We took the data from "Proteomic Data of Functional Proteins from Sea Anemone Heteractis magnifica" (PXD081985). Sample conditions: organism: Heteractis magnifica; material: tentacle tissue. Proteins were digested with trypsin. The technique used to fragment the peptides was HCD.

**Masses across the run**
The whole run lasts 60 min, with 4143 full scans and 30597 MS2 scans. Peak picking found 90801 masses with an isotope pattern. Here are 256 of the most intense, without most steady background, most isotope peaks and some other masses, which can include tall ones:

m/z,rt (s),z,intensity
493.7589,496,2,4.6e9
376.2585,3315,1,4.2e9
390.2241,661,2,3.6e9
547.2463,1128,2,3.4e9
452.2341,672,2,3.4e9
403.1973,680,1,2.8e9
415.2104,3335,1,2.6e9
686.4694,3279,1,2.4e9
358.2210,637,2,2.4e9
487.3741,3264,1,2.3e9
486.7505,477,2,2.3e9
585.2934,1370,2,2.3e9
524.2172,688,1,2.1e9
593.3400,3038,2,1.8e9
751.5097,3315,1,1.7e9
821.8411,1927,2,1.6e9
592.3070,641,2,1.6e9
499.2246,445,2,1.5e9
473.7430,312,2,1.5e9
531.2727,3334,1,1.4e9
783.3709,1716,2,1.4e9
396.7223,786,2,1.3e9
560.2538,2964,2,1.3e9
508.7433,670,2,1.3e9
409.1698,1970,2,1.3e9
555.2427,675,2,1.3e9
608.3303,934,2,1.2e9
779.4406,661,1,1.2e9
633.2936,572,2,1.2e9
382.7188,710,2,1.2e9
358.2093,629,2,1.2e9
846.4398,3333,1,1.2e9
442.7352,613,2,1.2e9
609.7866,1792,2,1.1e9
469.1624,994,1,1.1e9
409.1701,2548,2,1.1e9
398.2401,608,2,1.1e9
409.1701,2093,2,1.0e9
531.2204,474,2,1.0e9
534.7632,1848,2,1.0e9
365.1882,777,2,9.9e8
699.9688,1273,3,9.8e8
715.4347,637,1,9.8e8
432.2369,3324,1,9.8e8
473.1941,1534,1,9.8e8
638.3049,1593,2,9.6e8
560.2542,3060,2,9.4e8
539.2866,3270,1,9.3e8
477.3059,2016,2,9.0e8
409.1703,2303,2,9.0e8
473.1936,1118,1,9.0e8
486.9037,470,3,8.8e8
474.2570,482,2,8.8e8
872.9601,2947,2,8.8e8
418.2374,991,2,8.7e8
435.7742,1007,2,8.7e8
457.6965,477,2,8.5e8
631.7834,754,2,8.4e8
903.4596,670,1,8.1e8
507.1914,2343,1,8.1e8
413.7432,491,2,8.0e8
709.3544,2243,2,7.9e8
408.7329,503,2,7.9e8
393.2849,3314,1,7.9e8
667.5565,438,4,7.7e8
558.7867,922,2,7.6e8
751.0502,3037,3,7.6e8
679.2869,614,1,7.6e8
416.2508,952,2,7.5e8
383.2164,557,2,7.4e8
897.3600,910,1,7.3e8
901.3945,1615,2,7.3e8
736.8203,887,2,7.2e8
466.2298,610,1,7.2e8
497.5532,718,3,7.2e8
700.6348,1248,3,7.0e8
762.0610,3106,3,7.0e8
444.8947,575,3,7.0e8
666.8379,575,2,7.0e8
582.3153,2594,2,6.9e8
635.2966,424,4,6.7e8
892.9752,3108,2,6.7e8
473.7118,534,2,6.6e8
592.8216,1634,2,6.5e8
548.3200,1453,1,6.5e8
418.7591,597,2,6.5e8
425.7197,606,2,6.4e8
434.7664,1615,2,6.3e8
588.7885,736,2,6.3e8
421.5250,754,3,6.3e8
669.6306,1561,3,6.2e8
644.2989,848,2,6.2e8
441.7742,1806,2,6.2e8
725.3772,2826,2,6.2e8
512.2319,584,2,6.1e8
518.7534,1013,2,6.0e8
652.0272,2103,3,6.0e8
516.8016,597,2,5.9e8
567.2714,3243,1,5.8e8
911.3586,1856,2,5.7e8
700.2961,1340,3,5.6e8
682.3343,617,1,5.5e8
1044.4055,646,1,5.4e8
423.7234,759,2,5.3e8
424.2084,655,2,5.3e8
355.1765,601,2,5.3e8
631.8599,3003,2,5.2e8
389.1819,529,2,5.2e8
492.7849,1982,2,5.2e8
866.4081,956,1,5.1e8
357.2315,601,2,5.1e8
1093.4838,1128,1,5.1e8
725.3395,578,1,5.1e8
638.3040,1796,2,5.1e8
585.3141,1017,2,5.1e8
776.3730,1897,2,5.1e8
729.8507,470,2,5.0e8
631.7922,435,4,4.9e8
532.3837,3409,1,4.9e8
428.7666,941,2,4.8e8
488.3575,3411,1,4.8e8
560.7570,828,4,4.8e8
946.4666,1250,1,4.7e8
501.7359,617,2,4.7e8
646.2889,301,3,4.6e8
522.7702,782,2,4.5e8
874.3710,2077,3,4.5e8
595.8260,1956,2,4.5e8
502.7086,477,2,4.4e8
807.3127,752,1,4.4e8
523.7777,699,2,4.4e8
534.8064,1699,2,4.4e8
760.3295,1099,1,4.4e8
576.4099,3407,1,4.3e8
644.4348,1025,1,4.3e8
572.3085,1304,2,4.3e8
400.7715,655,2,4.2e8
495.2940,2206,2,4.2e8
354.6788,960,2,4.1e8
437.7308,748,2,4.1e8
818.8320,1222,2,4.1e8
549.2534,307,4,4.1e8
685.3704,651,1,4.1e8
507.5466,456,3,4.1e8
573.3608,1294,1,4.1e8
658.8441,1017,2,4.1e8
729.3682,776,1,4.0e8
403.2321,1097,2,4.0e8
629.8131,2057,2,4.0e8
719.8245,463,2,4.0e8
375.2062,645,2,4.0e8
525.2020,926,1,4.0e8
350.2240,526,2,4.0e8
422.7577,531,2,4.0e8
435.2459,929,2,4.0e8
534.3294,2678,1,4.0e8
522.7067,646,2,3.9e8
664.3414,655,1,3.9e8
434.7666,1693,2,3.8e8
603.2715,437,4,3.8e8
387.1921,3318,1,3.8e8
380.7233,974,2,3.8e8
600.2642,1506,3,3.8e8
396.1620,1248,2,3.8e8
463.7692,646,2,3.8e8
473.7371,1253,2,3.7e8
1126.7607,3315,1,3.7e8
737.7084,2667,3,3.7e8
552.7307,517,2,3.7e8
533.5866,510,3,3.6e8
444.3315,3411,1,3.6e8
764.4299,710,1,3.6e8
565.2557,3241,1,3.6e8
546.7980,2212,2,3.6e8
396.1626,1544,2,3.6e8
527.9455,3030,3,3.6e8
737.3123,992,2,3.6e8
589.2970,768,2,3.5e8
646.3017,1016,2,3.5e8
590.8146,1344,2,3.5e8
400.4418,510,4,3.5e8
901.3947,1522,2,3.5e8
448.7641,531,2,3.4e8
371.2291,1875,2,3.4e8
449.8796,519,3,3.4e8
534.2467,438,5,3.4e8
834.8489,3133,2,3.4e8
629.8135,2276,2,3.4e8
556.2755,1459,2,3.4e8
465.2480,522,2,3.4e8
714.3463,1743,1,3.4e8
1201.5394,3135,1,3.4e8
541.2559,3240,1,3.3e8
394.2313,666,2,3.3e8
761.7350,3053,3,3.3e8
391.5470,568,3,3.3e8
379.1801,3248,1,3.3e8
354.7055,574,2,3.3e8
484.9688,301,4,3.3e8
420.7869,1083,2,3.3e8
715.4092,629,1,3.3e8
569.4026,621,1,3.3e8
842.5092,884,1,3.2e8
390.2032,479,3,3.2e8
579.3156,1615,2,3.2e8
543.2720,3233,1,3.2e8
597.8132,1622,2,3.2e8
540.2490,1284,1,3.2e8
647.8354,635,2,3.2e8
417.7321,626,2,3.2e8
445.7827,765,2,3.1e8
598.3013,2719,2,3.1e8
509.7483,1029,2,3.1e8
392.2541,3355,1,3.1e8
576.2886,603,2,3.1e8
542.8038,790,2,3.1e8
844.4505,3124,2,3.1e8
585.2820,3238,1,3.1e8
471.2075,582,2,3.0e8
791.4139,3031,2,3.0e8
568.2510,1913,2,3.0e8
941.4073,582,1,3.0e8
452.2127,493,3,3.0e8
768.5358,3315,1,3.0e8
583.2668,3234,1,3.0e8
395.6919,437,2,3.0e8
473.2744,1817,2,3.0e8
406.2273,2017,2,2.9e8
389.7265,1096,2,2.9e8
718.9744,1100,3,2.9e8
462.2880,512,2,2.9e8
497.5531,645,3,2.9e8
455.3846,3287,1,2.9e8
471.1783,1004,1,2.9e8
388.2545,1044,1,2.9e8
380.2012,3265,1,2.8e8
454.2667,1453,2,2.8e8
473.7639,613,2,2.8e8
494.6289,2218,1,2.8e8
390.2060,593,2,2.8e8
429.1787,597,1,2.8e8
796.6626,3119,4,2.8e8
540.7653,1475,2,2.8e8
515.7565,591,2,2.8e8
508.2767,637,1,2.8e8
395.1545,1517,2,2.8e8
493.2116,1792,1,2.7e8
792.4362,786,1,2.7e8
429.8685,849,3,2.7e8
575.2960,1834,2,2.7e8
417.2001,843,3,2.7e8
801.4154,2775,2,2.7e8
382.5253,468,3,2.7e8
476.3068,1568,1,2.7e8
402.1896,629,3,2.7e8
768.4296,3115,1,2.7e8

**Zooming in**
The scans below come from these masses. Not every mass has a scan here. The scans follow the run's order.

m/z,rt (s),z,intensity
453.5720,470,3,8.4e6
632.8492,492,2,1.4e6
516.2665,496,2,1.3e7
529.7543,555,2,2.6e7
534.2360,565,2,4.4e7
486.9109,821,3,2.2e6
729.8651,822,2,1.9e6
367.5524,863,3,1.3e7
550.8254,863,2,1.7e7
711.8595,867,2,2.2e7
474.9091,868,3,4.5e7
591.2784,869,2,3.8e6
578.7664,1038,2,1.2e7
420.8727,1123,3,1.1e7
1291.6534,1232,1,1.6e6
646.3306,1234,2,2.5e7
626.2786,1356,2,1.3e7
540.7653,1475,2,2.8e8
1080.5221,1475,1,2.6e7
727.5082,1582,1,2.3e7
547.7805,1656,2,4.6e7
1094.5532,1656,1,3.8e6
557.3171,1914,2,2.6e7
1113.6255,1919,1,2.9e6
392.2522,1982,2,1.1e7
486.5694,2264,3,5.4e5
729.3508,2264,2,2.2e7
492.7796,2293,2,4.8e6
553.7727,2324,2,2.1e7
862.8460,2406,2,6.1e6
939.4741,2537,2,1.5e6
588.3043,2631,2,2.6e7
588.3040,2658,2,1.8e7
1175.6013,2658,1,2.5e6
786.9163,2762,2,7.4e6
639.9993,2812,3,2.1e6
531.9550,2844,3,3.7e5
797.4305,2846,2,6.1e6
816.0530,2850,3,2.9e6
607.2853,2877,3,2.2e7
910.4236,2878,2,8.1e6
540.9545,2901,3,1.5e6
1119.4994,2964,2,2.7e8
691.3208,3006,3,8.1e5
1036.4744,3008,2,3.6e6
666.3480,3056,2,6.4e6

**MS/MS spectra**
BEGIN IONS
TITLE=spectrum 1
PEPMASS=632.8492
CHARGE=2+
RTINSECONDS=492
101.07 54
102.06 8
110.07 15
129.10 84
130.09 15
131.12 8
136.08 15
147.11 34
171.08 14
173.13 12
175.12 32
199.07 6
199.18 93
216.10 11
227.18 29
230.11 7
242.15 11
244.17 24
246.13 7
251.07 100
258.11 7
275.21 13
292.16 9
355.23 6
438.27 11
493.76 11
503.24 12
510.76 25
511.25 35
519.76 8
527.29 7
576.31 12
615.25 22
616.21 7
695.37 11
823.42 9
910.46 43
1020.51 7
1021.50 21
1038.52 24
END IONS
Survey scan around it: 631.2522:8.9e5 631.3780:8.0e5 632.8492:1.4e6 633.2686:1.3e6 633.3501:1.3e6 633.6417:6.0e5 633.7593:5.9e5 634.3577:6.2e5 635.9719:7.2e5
Matched peaks: 147.11 = y1, 275.21 = y2, 438.27 = y3, 695.37 = y5, 823.42 = y6, 910.46 = y7, 1038.52 = y8, 519.76 = y8^2, 576.31 = y9^2, 227.18 = b2, 355.23 = b3, 129.10 = y1-H2O, 130.09 = y1-NH3, 1020.51 = y8-H2O, 1021.50 = y8-NH3, 510.76 = y8-H2O^2, 511.25 = y8-NH3^2, 199.18 = a2, 216.10 = internal QS, 230.11 = internal QE-CO, 242.15 = internal LQ, 258.11 = internal QE, 292.16 = internal YK, 101.07 = imm. Q, 102.06 = imm. E, 136.08 = imm. Y
Plausible peptides:
#1 LLQSQEQYKK (99%)

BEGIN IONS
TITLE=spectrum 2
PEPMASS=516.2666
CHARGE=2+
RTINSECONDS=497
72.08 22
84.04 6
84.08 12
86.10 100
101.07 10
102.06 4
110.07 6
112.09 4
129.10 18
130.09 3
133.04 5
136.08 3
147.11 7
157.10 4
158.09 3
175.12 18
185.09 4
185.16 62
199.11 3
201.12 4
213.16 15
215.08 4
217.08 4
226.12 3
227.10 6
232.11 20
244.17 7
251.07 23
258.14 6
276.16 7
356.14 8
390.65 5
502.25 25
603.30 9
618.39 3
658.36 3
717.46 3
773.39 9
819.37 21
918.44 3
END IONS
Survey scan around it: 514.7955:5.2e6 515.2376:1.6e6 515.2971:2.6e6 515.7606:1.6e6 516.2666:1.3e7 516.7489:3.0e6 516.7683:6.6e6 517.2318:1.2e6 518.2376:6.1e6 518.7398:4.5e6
Matched peaks: 147.11 = y1, 276.16 = y2, 502.25 = y4, 603.30 = y5, 819.37 = y7, 918.44 = y8, 213.16 = b2, 129.10 = y1-H2O, 130.09 = y1-NH3, 258.14 = y2-H2O, 185.16 = a2, 199.11 = internal TP, 217.08 = internal SQ[Deamidated], 227.10 = internal PE, 356.14 = internal PEE, 72.08 = imm. V, 84.04 = imm. E-H2O, 84.08 = imm. K-NH3, 86.10 = imm. L/I, 102.06 = imm. E
Plausible peptides:
#1 IVSQ[Deamidated]TPEEK (98%)

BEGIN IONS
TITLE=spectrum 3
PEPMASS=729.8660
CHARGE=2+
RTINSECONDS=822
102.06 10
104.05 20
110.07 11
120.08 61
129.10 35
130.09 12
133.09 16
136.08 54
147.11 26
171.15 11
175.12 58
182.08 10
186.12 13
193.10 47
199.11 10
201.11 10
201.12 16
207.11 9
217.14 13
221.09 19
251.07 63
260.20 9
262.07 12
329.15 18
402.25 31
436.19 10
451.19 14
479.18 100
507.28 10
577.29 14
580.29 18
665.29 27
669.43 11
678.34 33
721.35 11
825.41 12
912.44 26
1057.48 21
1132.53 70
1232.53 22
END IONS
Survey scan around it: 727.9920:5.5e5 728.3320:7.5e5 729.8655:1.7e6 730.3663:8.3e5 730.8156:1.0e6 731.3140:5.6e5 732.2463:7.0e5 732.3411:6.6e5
Matched peaks: 175.12 = y1, 402.25 = y3, 580.29 = y9^2, 1057.48 = b9, 721.35 = precursor-NH3^2, 102.06 = imm. E
Plausible peptides:
#1 LADRDEEIDNLR (90%)

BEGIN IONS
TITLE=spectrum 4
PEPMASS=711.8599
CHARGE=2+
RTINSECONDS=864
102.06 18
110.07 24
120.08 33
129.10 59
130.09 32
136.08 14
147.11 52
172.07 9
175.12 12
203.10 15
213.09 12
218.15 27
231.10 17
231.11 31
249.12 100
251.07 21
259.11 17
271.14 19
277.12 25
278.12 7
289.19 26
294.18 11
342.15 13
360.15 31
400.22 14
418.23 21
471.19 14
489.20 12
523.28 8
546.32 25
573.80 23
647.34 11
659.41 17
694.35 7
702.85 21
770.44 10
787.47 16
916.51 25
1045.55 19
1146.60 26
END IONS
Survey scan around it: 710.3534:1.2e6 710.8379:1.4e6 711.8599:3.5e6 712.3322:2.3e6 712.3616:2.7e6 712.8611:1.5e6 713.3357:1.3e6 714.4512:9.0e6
Matched peaks: 147.11 = y1, 218.15 = y2, 289.19 = y3, 418.23 = y4, 546.32 = y5, 659.41 = y6, 787.47 = y7, 916.51 = y8, 1045.55 = y9, 523.28 = y9^2, 1146.60 = y10, 573.80 = y10^2, 647.34 = y11^2, 277.12 = b2, 129.10 = y1-H2O, 130.09 = y1-NH3, 400.22 = y4-H2O, 770.44 = y7-NH3, 360.15 = b3-H2O, 489.20 = b4-H2O, 102.06 = a1, 249.12 = a2, 702.85 = precursor-H2O^2, 203.10 = internal TE-CO, 213.09 = internal TE-H2O, 231.10 = internal TE, 120.08 = imm. F
Plausible peptides:
#1 Q[Deamidated]FTEEQLKEAAK (99%)

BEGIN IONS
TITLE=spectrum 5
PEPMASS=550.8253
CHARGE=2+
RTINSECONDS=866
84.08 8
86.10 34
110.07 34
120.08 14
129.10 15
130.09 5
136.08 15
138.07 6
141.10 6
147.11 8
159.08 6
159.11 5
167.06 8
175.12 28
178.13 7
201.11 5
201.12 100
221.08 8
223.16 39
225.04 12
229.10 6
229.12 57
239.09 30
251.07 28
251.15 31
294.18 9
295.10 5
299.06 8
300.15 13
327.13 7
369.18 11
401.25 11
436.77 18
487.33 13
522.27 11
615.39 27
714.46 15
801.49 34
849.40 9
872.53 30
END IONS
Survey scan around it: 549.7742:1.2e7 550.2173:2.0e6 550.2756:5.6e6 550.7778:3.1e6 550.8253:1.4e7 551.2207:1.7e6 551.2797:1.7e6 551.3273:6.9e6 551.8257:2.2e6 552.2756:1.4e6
Matched peaks: 175.12 = y1, 487.33 = y4, 615.39 = y5, 714.46 = y6, 801.49 = y7, 401.25 = y7^2, 872.53 = y8, 436.77 = y8^2, 229.12 = b2, 300.15 = b3, 369.18 = b4-H2O, 201.12 = a2, 159.08 = internal AS, 84.08 = imm. K-NH3, 86.10 = imm. L/I
Plausible peptides:
#1 DLASVQALKR (99%)

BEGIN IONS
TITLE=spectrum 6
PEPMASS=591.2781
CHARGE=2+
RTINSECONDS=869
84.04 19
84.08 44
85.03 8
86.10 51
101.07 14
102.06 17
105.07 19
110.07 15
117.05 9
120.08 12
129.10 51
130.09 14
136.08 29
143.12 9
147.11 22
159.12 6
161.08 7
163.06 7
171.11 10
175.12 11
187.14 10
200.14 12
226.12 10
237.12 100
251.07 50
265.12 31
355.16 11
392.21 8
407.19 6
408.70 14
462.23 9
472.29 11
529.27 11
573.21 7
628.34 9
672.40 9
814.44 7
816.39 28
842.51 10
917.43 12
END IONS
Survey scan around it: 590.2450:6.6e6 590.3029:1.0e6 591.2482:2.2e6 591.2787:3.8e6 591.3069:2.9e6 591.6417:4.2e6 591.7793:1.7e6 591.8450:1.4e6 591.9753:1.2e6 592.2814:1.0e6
Matched peaks: 147.11 = y1, 462.23 = y3, 816.39 = y6, 408.70 = y6^2, 917.43 = y7, 265.12 = b2, 129.10 = y1-H2O, 130.09 = y1-NH3, 237.12 = a2, 355.16 = internal PEQ, 84.04 = imm. E-H2O, 84.08 = imm. K-NH3, 101.07 = imm. Q, 102.06 = imm. E, 136.08 = imm. Y
Plausible peptides:
#1 TYTPEQWEK (95%)

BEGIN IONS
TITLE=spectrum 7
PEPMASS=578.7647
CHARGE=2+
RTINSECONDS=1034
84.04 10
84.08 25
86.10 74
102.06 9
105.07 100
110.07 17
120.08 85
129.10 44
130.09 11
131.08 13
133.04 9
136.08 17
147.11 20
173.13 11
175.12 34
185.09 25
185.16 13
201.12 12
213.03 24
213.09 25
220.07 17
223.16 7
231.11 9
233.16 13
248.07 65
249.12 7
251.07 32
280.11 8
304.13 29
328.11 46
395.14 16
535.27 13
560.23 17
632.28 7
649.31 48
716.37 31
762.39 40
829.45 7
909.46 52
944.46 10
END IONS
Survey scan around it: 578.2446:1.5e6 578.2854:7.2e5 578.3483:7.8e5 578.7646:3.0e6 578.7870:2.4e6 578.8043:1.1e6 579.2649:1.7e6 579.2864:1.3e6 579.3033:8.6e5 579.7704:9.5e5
Matched peaks: 175.12 = y1, 535.27 = y4, 649.31 = y5, 762.39 = y6, 909.46 = y7, 248.07 = b2, 395.14 = b3, 632.28 = y5-NH3, 220.07 = a2, 86.10 = imm. L/I, 120.08 = imm. F, 133.04 = imm. C(cam)
Plausible peptides:
#1 SC[Carbamidomethyl]FINTC[Carbamidomethyl]VR (99%)

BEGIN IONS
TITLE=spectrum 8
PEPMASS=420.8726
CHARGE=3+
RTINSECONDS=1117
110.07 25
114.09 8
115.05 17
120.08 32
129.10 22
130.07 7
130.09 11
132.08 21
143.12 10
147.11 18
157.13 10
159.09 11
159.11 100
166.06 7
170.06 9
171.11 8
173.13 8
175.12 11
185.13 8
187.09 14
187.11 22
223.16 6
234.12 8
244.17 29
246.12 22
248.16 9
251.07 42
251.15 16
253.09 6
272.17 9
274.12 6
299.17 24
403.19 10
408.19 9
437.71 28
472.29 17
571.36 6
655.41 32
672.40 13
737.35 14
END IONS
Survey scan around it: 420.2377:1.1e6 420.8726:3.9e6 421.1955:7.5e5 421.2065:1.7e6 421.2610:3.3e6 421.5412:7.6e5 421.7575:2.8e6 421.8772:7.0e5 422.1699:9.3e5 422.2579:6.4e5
Matched peaks: 147.11 = y1, 248.16 = y2, 408.19 = y3, 737.35 = y6, 437.71 = y7^2, 274.12 = b2, 129.10 = y1-H2O, 130.09 = y1-NH3, 246.12 = a2, 110.07 = imm. H, 159.09 = imm. W
Plausible peptides:
#1 SWLHDTLC[Carbamidomethyl]TK (99%)

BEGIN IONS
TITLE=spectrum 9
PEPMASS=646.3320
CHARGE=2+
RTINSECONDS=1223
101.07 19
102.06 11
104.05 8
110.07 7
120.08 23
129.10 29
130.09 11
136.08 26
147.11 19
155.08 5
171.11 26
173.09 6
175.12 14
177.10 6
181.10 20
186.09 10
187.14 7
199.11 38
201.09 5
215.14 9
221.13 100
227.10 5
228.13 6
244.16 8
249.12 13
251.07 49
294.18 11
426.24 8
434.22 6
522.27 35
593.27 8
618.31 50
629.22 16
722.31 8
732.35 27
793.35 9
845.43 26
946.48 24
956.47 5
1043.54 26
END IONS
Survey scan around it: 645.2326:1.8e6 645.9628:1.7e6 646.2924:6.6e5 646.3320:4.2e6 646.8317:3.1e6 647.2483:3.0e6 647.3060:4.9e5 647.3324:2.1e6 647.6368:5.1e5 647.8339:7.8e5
Matched peaks: 147.11 = y1, 434.22 = y4, 618.31 = y6, 732.35 = y7, 845.43 = y8, 946.48 = y9, 1043.54 = y10, 522.27 = y10^2, 249.12 = b2, 129.10 = y1-H2O, 130.09 = y1-NH3, 221.13 = a2, 171.11 = internal PT-CO, 181.10 = internal PT-H2O, 187.14 = internal TI-CO, 199.11 = internal PT, 215.14 = internal TI, 228.13 = internal IN, 426.24 = internal PTIN, 102.06 = imm. E, 120.08 = imm. F
Plausible peptides:
#1 TFPTINPSTGEK (99%)

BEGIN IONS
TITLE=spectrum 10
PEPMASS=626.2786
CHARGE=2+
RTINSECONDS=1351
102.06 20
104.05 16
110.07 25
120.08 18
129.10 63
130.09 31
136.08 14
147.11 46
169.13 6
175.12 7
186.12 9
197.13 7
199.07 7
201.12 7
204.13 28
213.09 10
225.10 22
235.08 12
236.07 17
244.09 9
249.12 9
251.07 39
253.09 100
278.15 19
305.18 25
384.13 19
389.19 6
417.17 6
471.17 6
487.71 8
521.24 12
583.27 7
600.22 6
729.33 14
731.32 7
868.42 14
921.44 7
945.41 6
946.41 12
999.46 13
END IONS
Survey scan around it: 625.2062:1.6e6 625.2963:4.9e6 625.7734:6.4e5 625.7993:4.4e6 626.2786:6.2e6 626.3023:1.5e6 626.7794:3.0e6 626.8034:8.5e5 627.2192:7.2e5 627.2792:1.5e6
Matched peaks: 147.11 = y1, 278.15 = y2, 521.24 = y4, 868.42 = y7, 999.46 = y8, 253.09 = b2, 384.13 = b3, 471.17 = b4, 731.32 = b6, 129.10 = y1-H2O, 130.09 = y1-NH3, 389.19 = y3-H2O, 235.08 = b2-H2O, 600.22 = b5-H2O, 225.10 = a2, 244.09 = internal NE, 102.06 = imm. E, 104.05 = imm. M, 110.07 = imm. H, 120.08 = imm. F
Plausible peptides:
#1 DHMSFINEMK (99%)

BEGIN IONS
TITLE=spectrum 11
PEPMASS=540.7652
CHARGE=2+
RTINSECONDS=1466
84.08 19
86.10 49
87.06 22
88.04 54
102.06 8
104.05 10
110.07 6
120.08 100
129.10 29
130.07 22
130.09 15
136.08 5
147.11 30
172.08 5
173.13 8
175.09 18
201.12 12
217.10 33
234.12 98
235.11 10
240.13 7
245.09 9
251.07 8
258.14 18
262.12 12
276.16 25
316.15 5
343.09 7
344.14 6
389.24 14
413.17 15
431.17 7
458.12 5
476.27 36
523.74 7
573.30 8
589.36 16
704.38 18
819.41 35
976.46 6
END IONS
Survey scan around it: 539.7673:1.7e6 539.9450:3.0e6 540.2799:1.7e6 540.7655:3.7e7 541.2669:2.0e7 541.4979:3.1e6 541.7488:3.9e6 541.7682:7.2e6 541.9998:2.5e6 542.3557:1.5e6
Matched peaks: 147.11 = y1, 276.16 = y2, 389.24 = y3, 476.27 = y4, 589.36 = y5, 704.38 = y6, 819.41 = y7, 262.12 = b2, 129.10 = y1-H2O, 130.09 = y1-NH3, 258.14 = y2-H2O, 245.09 = b2-NH3, 87.06 = a1, 234.12 = a2, 173.13 = internal IS-CO, 201.12 = internal IS, 316.15 = internal DIS, 344.14 = internal DDI, 431.17 = internal DDIS, 84.08 = imm. K-NH3, 86.10 = imm. L/I, 88.04 = imm. D, 102.06 = imm. E, 120.08 = imm. F
Plausible peptides:
#1 NFDDISIEK (99%)

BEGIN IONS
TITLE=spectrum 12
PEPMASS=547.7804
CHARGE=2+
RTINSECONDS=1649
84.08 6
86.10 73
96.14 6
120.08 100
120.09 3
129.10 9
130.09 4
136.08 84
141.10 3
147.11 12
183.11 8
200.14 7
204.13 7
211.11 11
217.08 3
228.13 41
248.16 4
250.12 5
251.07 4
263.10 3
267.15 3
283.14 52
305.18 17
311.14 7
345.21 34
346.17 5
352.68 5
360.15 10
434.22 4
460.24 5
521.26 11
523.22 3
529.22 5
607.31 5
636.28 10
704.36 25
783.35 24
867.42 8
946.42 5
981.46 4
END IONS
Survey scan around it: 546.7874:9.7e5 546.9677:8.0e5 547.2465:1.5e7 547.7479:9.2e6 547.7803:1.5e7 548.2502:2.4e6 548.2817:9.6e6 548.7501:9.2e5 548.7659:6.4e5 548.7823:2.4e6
Matched peaks: 147.11 = y1, 248.16 = y2, 345.21 = y3, 460.24 = y4, 607.31 = y5, 704.36 = y6, 352.68 = y6^2, 867.42 = y7, 434.22 = y7^2, 981.46 = y8, 228.13 = b2, 129.10 = y1-H2O, 130.09 = y1-NH3, 211.11 = b2-NH3, 200.14 = a2, 263.10 = internal FD, 360.15 = internal PFD, 523.22 = internal YPFD, 84.08 = imm. K-NH3, 86.10 = imm. L/I, 120.08 = imm. F, 136.08 = imm. Y
Plausible peptides:
#1 INYPFDPTK (99%)

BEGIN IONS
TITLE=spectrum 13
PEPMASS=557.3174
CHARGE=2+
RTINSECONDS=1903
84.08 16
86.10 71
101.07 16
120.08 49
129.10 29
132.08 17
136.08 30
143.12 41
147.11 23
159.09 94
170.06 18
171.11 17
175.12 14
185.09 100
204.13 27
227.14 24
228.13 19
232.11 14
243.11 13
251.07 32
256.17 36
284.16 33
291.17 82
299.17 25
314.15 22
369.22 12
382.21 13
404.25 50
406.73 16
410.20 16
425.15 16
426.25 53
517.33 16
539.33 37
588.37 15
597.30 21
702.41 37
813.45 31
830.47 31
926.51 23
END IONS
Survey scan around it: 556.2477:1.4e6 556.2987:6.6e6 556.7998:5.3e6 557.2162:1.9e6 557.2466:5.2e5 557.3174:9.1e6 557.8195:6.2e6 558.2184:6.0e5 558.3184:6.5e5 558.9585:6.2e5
Matched peaks: 147.11 = y1, 204.13 = y2, 291.17 = y3, 404.25 = y4, 517.33 = y5, 588.37 = y6, 702.41 = y7, 830.47 = y8, 185.09 = b2, 284.16 = b3, 597.30 = b6, 129.10 = y1-H2O, 813.45 = y8-NH3, 406.73 = y8-H2O^2, 256.17 = a3, 143.12 = internal AV-CO, 171.11 = internal AV, 228.13 = internal VQ, 243.11 = internal QN, 299.17 = internal AVQ, 314.15 = internal QNA, 84.08 = imm. K-NH3, 86.10 = imm. L/I, 101.07 = imm. Q
Plausible peptides:
#1 [Acetyl]-AAVQNAIISGK (99%)

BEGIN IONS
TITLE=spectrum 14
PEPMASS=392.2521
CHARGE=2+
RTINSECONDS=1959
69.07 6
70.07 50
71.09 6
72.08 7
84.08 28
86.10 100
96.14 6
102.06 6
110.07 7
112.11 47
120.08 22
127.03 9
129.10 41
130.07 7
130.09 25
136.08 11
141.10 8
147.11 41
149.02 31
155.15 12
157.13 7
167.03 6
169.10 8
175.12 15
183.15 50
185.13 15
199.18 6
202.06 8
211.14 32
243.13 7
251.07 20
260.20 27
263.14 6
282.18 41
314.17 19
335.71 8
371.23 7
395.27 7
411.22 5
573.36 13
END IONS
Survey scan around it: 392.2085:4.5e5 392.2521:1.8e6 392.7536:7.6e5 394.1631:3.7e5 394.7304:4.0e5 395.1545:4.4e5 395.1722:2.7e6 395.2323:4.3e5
Matched peaks: 147.11 = y1, 260.20 = y2, 573.36 = y5, 335.71 = y6^2, 211.14 = b2, 395.27 = b4, 129.10 = y1-H2O, 130.09 = y1-NH3, 371.23 = y3-H2O, 183.15 = a2, 157.13 = internal IA-CO, 185.13 = internal IA, 243.13 = internal EI, 282.18 = internal PIA, 314.17 = internal IAE, 411.22 = internal PIAE, 70.07 = imm. P, 84.08 = imm. K-NH3, 86.10 = imm. L/I, 102.06 = imm. E
Plausible peptides:
#1 LPIAEIK (45%)
#2 PIAELLK (35%)
More than one sequence is compatible with the scan.

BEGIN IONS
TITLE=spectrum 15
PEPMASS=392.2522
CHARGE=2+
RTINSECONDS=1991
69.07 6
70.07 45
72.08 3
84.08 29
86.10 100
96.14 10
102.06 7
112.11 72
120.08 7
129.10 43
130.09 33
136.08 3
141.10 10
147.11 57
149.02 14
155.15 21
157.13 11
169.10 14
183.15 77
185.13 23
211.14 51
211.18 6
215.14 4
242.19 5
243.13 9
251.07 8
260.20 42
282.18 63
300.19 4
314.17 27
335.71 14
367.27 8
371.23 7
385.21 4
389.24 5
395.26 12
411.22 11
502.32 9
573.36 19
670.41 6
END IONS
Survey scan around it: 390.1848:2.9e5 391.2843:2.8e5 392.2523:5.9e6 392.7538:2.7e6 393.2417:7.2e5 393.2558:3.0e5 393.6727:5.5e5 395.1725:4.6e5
Matched peaks: -
Plausible peptides: no peptide assigned

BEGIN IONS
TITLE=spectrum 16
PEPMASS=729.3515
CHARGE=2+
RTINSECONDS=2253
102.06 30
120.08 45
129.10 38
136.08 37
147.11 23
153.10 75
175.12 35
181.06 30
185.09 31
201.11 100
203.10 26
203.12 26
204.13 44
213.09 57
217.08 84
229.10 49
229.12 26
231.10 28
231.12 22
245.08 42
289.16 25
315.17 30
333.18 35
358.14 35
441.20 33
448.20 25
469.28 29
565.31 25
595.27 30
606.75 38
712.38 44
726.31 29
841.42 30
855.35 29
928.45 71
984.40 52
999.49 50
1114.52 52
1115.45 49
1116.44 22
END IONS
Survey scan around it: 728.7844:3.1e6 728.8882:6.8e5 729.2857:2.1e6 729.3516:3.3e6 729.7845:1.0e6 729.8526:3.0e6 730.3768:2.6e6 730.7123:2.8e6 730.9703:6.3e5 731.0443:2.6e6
Matched peaks: 175.12 = y1, 289.16 = y2, 565.31 = y4, 712.38 = y5, 841.42 = y6, 999.49 = y8, 1114.52 = y9, 231.10 = b2, 213.09 = b2-H2O, 441.20 = b4-H2O, 102.06 = a1, 203.10 = a2, 120.08 = imm. F, 136.08 = imm. Y
Plausible peptides:
#1 ETIN[Deamidated]SAEFYINR (90%)

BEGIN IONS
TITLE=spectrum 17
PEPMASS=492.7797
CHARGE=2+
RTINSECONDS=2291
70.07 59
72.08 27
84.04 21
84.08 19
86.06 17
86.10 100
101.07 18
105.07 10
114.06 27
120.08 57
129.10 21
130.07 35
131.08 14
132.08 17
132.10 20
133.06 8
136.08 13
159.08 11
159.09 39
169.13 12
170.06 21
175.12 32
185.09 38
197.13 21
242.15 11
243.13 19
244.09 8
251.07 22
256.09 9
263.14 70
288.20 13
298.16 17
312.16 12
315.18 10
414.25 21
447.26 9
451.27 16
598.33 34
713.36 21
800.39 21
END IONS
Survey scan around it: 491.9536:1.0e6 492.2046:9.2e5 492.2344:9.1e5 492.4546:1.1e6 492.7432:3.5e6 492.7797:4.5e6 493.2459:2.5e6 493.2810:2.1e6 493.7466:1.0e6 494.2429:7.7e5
Matched peaks: 132.10 = y1, 315.18 = b2, 414.25 = b3, 242.15 = y2-H2O, 243.13 = y2-NH3, 298.16 = b2-NH3, 312.16 = internal PVD, 70.07 = imm. P, 72.08 = imm. V, 84.04 = imm. Q-NH3, 84.08 = imm. K-NH3, 86.10 = imm. L/I, 101.07 = imm. Q, 159.09 = imm. W
Plausible peptides:
#1 WKVPVDQL (80%)

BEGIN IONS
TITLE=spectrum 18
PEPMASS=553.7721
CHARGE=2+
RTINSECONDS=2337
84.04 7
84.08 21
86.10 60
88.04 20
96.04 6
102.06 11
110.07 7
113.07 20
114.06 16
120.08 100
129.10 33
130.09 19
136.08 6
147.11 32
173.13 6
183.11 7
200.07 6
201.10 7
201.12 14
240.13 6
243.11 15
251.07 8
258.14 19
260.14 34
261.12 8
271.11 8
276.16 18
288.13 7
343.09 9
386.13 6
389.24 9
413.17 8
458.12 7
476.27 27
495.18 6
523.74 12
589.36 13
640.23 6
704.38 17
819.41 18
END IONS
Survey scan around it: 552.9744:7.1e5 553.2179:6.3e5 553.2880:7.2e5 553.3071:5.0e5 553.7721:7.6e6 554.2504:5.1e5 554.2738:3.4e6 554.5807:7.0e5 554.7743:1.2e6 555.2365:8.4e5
Against scan 11, the neutral mass is about 26.01 Da heavier. Recurring here: scan 11's y1, y2, y3, y4, y5, y6 and y7. Shifted by that mass: scan 11's b2 to 288.13.
Matched peaks: 147.11 = y1, 276.16 = y2, 389.24 = y3, 476.27 = y4, 589.36 = y5, 704.38 = y6, 819.41 = y7, 288.13 = b2, 129.10 = y1-H2O, 130.09 = y1-NH3, 258.14 = y2-H2O, 271.11 = b2-NH3, 386.13 = b3-NH3, 113.07 = a1, 260.14 = a2, 173.13 = internal IS-CO, 183.11 = internal IS-H2O, 201.12 = internal IS, 84.04 = imm. E-H2O, 84.08 = imm. K-NH3, 86.10 = imm. L/I, 88.04 = imm. D, 102.06 = imm. E, 120.08 = imm. F
Plausible peptides:
#1 [Delta:H(2)C(2)]-NFDDISIEK (75%)

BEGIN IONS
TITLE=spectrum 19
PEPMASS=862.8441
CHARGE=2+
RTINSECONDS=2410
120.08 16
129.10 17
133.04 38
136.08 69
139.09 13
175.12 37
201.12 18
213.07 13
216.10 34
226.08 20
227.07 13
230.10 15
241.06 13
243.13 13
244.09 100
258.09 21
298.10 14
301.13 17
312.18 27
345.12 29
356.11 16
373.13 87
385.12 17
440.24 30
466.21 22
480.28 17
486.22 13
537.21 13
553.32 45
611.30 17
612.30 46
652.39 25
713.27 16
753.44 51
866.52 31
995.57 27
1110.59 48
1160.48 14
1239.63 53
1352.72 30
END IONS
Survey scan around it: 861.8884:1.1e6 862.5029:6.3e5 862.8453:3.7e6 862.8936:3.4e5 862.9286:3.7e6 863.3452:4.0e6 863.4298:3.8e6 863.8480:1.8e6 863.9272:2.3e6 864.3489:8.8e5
Matched peaks: 466.21 = y3, 713.27 = y5, 1160.48 = y9, 258.09 = b2, 345.12 = b3, 133.04 = a1, 230.10 = a2, 120.08 = imm. F, 136.08 = imm. Y
Plausible peptides:
#1 C[Carbamidomethyl]PSGYGYNLSC[Carbamidomethyl]HYF (80%)

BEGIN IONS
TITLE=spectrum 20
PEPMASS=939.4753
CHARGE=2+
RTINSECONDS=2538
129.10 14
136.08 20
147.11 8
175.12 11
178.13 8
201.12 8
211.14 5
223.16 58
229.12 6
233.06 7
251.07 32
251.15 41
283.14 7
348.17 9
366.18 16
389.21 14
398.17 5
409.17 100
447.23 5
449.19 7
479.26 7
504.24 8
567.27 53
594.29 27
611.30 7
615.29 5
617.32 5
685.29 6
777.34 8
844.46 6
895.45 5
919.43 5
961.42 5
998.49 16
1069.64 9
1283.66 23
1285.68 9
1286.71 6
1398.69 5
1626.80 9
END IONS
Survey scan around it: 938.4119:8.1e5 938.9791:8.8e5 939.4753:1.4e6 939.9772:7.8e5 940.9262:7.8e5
Matched peaks: 147.11 = y1, 389.21 = y4, 504.24 = y5, 617.32 = y6, 844.46 = y8, 1283.66 = y12, 1398.69 = y13, 1626.80 = y15, 251.15 = b2, 366.18 = b3, 479.26 = b4, 594.29 = b5, 129.10 = y1-H2O, 201.12 = y2-NH3, 348.17 = b3-H2O, 223.16 = a2, 229.12 = internal ID
Plausible peptides:
#1 HIDIDPENVNILDGNAK selected as M+1 (99%)

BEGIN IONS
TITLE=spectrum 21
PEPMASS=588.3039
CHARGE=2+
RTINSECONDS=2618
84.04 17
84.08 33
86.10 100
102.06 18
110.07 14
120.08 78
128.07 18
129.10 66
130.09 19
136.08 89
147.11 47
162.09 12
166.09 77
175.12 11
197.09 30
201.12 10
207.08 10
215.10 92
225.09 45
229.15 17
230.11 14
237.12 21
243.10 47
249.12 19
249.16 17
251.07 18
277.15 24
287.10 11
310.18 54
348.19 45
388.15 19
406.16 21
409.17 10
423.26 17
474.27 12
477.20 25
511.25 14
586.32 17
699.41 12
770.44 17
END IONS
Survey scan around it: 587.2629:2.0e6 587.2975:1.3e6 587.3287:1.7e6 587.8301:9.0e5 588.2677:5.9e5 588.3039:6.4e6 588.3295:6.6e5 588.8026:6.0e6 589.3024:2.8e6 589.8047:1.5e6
Matched peaks: 147.11 = y1, 310.18 = y2, 423.26 = y3, 586.32 = y4, 699.41 = y5, 770.44 = y6, 243.10 = b2, 406.16 = b3, 477.20 = b4, 129.10 = y1-H2O, 130.09 = y1-NH3, 225.09 = b2-H2O, 388.15 = b3-H2O, 128.07 = a1, 215.10 = a2, 249.16 = internal IY-CO, 277.15 = internal IY, 348.19 = internal YAI, 511.25 = internal YAIY, 84.04 = imm. E-H2O, 84.08 = imm. K-NH3, 86.10 = imm. L/I, 102.06 = imm. E, 136.08 = imm. Y
Plausible peptides:
#1 [Delta:H(2)C(2)]-ESYAIYIYK (90%)

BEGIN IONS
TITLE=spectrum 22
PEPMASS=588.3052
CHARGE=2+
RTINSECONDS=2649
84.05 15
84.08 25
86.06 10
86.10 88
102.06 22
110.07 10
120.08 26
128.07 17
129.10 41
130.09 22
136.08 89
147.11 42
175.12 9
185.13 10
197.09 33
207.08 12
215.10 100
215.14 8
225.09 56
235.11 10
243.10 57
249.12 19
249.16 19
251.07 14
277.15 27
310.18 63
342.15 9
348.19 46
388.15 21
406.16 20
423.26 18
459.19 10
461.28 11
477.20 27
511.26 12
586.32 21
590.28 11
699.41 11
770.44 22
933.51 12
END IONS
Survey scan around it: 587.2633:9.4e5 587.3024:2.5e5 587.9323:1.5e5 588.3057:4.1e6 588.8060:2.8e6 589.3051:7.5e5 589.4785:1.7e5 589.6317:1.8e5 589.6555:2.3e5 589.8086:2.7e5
The same precursor as scan 21. Shared peaks include that scan's b3, b4, y1, y2, y3, y4, y5 and y6.
Matched peaks: 147.11 = y1, 310.18 = y2, 423.26 = y3, 586.32 = y4, 699.41 = y5, 770.44 = y6, 933.51 = y7, 243.10 = b2, 406.16 = b3, 477.20 = b4, 590.28 = b5, 129.10 = y1-H2O, 130.09 = y1-NH3, 225.09 = b2-H2O, 388.15 = b3-H2O, 459.19 = b4-H2O, 128.07 = a1, 215.10 = a2, 185.13 = internal AI, 235.11 = internal YA, 249.16 = internal IY-CO, 277.15 = internal IY, 348.19 = internal YAI, 461.28 = internal AIYI, 511.26 = internal YAIY, 84.05 = imm. E-H2O, 84.08 = imm. K-NH3, 86.10 = imm. L/I, 102.06 = imm. E, 136.08 = imm. Y
Plausible peptides:
#1 [Delta:H(2)C(2)]-ESYAIYIYK (90%)

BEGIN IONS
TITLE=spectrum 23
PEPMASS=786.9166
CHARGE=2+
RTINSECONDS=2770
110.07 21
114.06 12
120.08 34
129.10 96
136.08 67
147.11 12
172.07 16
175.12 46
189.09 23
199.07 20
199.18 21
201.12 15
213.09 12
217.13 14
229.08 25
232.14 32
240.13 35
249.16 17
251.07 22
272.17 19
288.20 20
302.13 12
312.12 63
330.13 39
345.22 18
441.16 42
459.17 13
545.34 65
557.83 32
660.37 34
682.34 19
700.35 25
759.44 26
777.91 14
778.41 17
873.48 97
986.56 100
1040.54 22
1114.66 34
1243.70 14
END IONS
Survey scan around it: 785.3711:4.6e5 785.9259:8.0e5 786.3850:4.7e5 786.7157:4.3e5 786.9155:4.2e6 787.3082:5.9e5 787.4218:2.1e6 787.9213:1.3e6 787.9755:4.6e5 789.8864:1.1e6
Matched peaks: 175.12 = y1, 232.14 = y2, 345.22 = y3, 545.34 = y5, 660.37 = y6, 759.44 = y7, 873.48 = y8, 986.56 = y9, 1114.66 = y10, 557.83 = y10^2, 1243.70 = y11, 114.06 = b1, 229.08 = b2, 330.13 = b3, 459.17 = b4, 700.35 = b6, 312.12 = b3-H2O, 441.16 = b4-H2O, 682.34 = b6-H2O, 302.13 = a3, 777.91 = precursor-H2O^2, 778.41 = precursor-NH3^2, 201.12 = internal SI
Plausible peptides:
#1 [Acetyl]-ADTEKLNVDSIIGR (99%)

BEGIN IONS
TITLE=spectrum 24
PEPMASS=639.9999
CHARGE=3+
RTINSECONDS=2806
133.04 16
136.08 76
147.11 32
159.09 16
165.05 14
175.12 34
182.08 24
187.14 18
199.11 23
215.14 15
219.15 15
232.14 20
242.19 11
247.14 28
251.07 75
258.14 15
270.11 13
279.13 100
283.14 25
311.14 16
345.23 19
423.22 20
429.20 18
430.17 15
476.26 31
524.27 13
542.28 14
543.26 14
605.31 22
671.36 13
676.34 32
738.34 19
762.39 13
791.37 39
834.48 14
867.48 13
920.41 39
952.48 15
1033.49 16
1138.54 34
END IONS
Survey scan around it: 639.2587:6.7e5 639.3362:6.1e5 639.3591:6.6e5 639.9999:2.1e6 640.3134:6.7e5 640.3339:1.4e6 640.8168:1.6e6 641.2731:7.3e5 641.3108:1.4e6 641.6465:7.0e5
Matched peaks: 175.12 = y1, 232.14 = y2, 345.23 = y3, 476.26 = y4, 605.31 = y5, 676.34 = y6, 791.37 = y7, 920.41 = y8, 1033.49 = y9, 242.19 = b2, 671.36 = b6, 867.48 = b8-H2O, 429.20 = internal IEDA, 430.17 = internal PTAC[Carbamidomethyl], 543.26 = internal PTAC[Carbamidomethyl]I, 133.04 = imm. C(cam)
Plausible peptides:
#1 KIPTAC[Carbamidomethyl]ITIEDAEMLGR (99%)

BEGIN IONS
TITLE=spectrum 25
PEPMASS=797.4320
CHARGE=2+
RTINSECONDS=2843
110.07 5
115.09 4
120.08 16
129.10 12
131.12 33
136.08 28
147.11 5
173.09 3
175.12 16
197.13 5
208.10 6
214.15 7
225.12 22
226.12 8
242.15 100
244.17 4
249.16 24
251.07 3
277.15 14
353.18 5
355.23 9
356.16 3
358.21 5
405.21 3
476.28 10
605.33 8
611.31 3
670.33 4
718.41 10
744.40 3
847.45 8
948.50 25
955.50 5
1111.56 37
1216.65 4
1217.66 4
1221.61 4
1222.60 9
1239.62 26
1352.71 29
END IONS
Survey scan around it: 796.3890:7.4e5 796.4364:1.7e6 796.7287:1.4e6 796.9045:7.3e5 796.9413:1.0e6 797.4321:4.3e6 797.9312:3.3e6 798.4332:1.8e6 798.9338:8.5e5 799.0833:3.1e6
Matched peaks: 175.12 = y1, 476.28 = y4, 605.33 = y5, 718.41 = y6, 847.45 = y7, 948.50 = y8, 1111.56 = y9, 1239.62 = y10, 1352.71 = y11, 242.15 = b2, 355.23 = b3, 1221.61 = y10-H2O, 1222.60 = y10-NH3, 611.31 = y10-H2O^2, 225.12 = b2-NH3, 214.15 = a2, 136.08 = imm. Y
Plausible peptides:
#1 LQIQYTELESTIR (99%)

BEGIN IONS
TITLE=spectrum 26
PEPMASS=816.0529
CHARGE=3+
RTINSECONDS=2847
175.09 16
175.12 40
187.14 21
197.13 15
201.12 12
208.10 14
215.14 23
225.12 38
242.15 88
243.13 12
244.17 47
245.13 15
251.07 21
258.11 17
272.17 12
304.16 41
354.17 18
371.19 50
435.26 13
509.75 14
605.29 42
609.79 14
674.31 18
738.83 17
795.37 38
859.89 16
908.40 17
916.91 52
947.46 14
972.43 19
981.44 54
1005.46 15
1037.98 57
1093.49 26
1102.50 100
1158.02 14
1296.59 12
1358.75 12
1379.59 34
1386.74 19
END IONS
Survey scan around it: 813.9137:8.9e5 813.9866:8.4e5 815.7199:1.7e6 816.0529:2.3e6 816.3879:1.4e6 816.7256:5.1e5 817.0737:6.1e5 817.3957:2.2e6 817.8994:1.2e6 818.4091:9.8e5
Matched peaks: 175.12 = y1, 304.16 = y2, 605.29 = y5, 947.46 = y8, 509.75 = y9^2, 609.79 = y11^2, 674.31 = y12^2, 738.83 = y13^2, 795.37 = y14^2, 859.89 = y15^2, 916.91 = y16^2, 981.44 = y17^2, 1037.98 = y18^2, 1102.50 = y19^2, 242.15 = b2, 371.19 = b3, 908.40 = y16-NH3^2, 972.43 = y17-H2O^2, 1093.49 = y19-H2O^2, 1158.02 = y20-NH3^2, 225.12 = b2-NH3, 354.17 = b3-NH3, 215.14 = internal EL-CO, 243.13 = internal EL, 258.11 = internal QE
Plausible peptides:
#1 LQELENELEEAEARADTAEER selected as M+1 (99%)

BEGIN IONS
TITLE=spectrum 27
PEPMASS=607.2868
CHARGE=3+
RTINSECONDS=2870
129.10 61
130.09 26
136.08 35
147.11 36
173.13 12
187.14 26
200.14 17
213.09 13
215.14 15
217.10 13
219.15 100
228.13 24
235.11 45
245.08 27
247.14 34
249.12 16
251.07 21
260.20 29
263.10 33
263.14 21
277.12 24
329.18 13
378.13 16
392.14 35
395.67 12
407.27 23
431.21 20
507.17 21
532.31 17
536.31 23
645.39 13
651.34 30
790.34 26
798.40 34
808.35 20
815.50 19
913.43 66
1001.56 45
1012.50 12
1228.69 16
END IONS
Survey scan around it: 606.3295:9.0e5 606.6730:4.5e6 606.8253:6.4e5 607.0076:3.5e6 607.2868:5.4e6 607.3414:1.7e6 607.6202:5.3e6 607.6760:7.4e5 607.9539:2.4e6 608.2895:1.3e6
Matched peaks: 147.11 = y1, 260.20 = y2, 407.27 = y3, 536.31 = y4, 651.34 = y5, 798.40 = y6, 913.43 = y7, 1012.50 = y8, 263.10 = b2, 808.35 = b8, 129.10 = y1-H2O, 130.09 = y1-NH3, 790.34 = b8-H2O, 395.67 = b8-H2O^2, 235.11 = a2, 378.13 = internal DFD, 392.14 = internal FDE, 507.17 = internal DFDE
Plausible peptides:
#1 FDKDGSGTVDFDEFIK (99%)

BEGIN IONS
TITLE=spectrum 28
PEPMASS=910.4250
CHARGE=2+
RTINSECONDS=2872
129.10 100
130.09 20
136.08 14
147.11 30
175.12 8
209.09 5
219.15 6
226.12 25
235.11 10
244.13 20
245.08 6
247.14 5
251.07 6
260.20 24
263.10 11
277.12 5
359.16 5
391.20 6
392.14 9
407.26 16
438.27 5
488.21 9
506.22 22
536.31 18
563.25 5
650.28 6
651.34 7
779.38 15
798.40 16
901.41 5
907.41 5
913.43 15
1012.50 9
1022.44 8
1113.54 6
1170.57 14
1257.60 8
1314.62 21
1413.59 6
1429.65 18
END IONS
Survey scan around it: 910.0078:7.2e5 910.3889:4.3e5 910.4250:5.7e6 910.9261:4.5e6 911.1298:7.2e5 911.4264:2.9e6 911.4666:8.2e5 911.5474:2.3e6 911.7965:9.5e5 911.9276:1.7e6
Same neutral mass as scan 27, at another charge and at about the same time. The peaks in common include scan 27's y1, y2, y3, y4, y5, y6, y7 and y8.
Matched peaks: 147.11 = y1, 260.20 = y2, 407.26 = y3, 536.31 = y4, 651.34 = y5, 798.40 = y6, 913.43 = y7, 1012.50 = y8, 1113.54 = y9, 1170.57 = y10, 1257.60 = y11, 1314.62 = y12, 1429.65 = y13, 779.38 = y14^2, 263.10 = b2, 391.20 = b3, 506.22 = b4, 563.25 = b5, 650.28 = b6, 907.41 = b9, 1022.44 = b10, 1413.59 = b13, 129.10 = y1-H2O, 130.09 = y1-NH3, 488.21 = b4-H2O, 235.11 = a2, 901.41 = precursor-H2O^2, 244.13 = internal DK, 245.08 = internal DE, 277.12 = internal EF, 359.16 = internal DKD, 392.14 = internal FDE
Plausible peptides:
#1 FDKDGSGTVDFDEFIK (99%)

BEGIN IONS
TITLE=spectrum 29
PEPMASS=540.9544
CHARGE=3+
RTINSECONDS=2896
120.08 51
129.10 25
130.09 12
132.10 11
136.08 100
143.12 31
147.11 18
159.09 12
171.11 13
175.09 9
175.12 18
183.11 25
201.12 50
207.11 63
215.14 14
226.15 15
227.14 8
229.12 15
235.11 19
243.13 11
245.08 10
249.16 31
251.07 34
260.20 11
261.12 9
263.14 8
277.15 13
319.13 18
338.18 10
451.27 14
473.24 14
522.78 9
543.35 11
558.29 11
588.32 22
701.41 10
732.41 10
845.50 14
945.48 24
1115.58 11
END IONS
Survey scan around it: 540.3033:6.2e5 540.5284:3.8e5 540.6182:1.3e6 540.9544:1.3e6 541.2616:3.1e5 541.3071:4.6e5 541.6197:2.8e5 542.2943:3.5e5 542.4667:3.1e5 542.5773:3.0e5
Matched peaks: 175.12 = y1, 338.18 = y2, 451.27 = y3, 588.32 = y4, 701.41 = y5, 945.48 = y7, 473.24 = y7^2, 522.78 = y8^2, 1115.58 = y9, 558.29 = y9^2, 229.12 = b2, 201.12 = a2, 136.08 = imm. Y
Plausible peptides:
#1 EVYLAVDELHIYR selected as M+1 (99%)

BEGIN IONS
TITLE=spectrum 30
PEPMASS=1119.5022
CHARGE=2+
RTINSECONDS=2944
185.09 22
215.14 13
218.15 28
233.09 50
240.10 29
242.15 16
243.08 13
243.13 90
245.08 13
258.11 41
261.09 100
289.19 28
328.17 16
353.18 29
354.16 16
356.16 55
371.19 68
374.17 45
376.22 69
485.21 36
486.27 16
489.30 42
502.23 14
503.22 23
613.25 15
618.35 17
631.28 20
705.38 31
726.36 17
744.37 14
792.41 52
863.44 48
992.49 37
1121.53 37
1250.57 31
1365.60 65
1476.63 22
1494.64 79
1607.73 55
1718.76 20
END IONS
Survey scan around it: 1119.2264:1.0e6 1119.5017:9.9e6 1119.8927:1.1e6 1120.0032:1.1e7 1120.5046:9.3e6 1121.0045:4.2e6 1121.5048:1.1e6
Matched peaks: 218.15 = y2, 289.19 = y3, 376.22 = y4, 489.30 = y5, 618.35 = y6, 705.38 = y7, 792.41 = y8, 863.44 = y9, 992.49 = y10, 1121.53 = y11, 1250.57 = y12, 1365.60 = y13, 1494.64 = y14, 1607.73 = y15, 261.09 = b2, 374.17 = b3, 503.22 = b4, 631.28 = b5, 1476.63 = y14-H2O, 1718.76 = y16-NH3, 243.08 = b2-H2O, 356.16 = b3-H2O, 485.21 = b4-H2O, 233.09 = a2, 215.14 = internal LE-CO, 240.10 = internal EQ-H2O, 242.15 = internal QL, 243.13 = internal LE, 245.08 = internal ED, 258.11 = internal EQ, 353.18 = internal LEQ-H2O, 371.19 = internal LEQ, 502.23 = internal MLEQ
Plausible peptides:
#1 EMLEQLEDEEEASSELSAAK (99%)

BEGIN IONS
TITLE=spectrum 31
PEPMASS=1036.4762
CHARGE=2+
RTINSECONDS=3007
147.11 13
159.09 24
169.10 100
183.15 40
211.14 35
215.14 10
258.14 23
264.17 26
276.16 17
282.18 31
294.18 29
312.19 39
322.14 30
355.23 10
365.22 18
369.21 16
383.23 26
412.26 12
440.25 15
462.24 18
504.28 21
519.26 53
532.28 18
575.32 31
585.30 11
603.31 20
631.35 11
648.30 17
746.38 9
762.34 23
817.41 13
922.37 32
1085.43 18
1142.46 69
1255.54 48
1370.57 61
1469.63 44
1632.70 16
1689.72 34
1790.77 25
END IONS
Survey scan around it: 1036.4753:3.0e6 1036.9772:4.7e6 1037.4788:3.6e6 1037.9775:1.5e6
Matched peaks: 147.11 = y1, 276.16 = y2, 462.24 = y3, 519.26 = y4, 648.30 = y5, 762.34 = y6, 922.37 = y7, 1085.43 = y8, 1142.46 = y9, 1255.54 = y10, 1370.57 = y11, 1469.63 = y12, 1632.70 = y13, 1689.72 = y14, 1790.77 = y15, 169.10 = b2, 282.18 = b3, 383.23 = b4, 440.25 = b5, 603.31 = b6, 817.41 = b8, 258.14 = y2-H2O, 264.17 = b3-H2O, 365.22 = b4-H2O, 585.30 = b6-H2O, 355.23 = a4, 412.26 = a5, 575.32 = a6, 183.15 = internal PL-CO, 211.14 = internal PL, 215.14 = internal LT, 294.18 = internal PLT-H2O, 312.19 = internal PLT, 322.14 = internal TGY, 369.21 = internal PLTG, 532.28 = internal PLTGY, 159.09 = imm. W
Plausible peptides:
#1 APLTGYVDLGYC[Carbamidomethyl]NEGWEK (99%)

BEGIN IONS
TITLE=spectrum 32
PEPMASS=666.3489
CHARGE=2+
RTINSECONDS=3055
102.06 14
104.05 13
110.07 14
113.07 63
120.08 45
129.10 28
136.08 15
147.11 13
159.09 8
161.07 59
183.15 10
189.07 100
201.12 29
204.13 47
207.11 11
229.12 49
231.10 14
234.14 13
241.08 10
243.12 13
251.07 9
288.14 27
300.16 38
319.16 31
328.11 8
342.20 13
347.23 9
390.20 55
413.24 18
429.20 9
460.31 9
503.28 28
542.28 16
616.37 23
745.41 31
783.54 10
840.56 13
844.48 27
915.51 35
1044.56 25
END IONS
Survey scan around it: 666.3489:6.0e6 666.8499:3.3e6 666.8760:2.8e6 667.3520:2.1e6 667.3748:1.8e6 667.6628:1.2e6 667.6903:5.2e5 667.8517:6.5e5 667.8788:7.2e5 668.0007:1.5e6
Matched peaks: 147.11 = y1, 204.13 = y2, 319.16 = y3, 390.20 = y4, 503.28 = y5, 616.37 = y6, 745.41 = y7, 844.48 = y8, 915.51 = y9, 1044.56 = y10, 189.07 = b2, 288.14 = b3, 129.10 = y1-H2O, 161.07 = a2, 201.12 = internal VE-CO, 229.12 = internal VE, 300.16 = internal VEA, 342.20 = internal VEL, 413.24 = internal AVEL, 429.20 = internal EAVE, 102.06 = imm. E, 104.05 = imm. M
Plausible peptides:
#1 GMVEAVELIADGK (99%)

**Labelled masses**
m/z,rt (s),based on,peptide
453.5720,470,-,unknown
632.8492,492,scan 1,LLQSQEQYKK
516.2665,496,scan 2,IVSQ[Deamidated]TPEEK
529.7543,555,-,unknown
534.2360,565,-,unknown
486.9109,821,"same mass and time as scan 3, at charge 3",LADRDEEIDNLR
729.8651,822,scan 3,LADRDEEIDNLR
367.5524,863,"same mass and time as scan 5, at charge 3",DLASVQALKR
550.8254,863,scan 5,DLASVQALKR
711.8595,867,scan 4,Q[Deamidated]FTEEQLKEAAK
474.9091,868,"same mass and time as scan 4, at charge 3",Q[Deamidated]FTEEQLKEAAK
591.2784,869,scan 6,TYTPEQWEK
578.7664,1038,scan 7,SC[Carbamidomethyl]FINTC[Carbamidomethyl]VR
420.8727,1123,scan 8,SWLHDTLC[Carbamidomethyl]TK
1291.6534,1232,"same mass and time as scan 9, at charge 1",TFPTINPSTGEK
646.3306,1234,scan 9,TFPTINPSTGEK
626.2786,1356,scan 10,DHMSFINEMK
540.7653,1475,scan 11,NFDDISIEK
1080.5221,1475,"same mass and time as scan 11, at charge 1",NFDDISIEK
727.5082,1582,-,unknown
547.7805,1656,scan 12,INYPFDPTK
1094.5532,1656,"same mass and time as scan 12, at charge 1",INYPFDPTK
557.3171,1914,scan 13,[Acetyl]-AAVQNAIISGK
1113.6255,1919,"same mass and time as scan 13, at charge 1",[Acetyl]-AAVQNAIISGK
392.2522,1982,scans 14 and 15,LPIAEIK (only a guess)
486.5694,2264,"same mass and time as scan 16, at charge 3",ETIN[Deamidated]SAEFYINR
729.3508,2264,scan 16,ETIN[Deamidated]SAEFYINR
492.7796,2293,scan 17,WKVPVDQL (uncertain)
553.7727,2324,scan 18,[Delta:H(2)C(2)]-NFDDISIEK (uncertain)
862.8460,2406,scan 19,C[Carbamidomethyl]PSGYGYNLSC[Carbamidomethyl]HYF (uncertain)
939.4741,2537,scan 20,HIDIDPENVNILDGNAK selected as M+1
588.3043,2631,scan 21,[Delta:H(2)C(2)]-ESYAIYIYK
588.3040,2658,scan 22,[Delta:H(2)C(2)]-ESYAIYIYK
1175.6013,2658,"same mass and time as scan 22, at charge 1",[Delta:H(2)C(2)]-ESYAIYIYK
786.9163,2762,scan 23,[Acetyl]-ADTEKLNVDSIIGR
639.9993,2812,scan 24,KIPTAC[Carbamidomethyl]ITIEDAEMLGR
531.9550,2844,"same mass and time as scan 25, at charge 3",LQIQYTELESTIR
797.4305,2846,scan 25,LQIQYTELESTIR
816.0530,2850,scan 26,LQELENELEEAEARADTAEER selected as M+1
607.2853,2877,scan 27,FDKDGSGTVDFDEFIK
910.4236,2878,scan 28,FDKDGSGTVDFDEFIK
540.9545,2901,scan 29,EVYLAVDELHIYR selected as M+1
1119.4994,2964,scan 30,EMLEQLEDEEEASSELSAAK
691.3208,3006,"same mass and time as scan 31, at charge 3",APLTGYVDLGYC[Carbamidomethyl]NEGWEK
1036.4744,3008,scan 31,APLTGYVDLGYC[Carbamidomethyl]NEGWEK
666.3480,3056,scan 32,GMVEAVELIADGK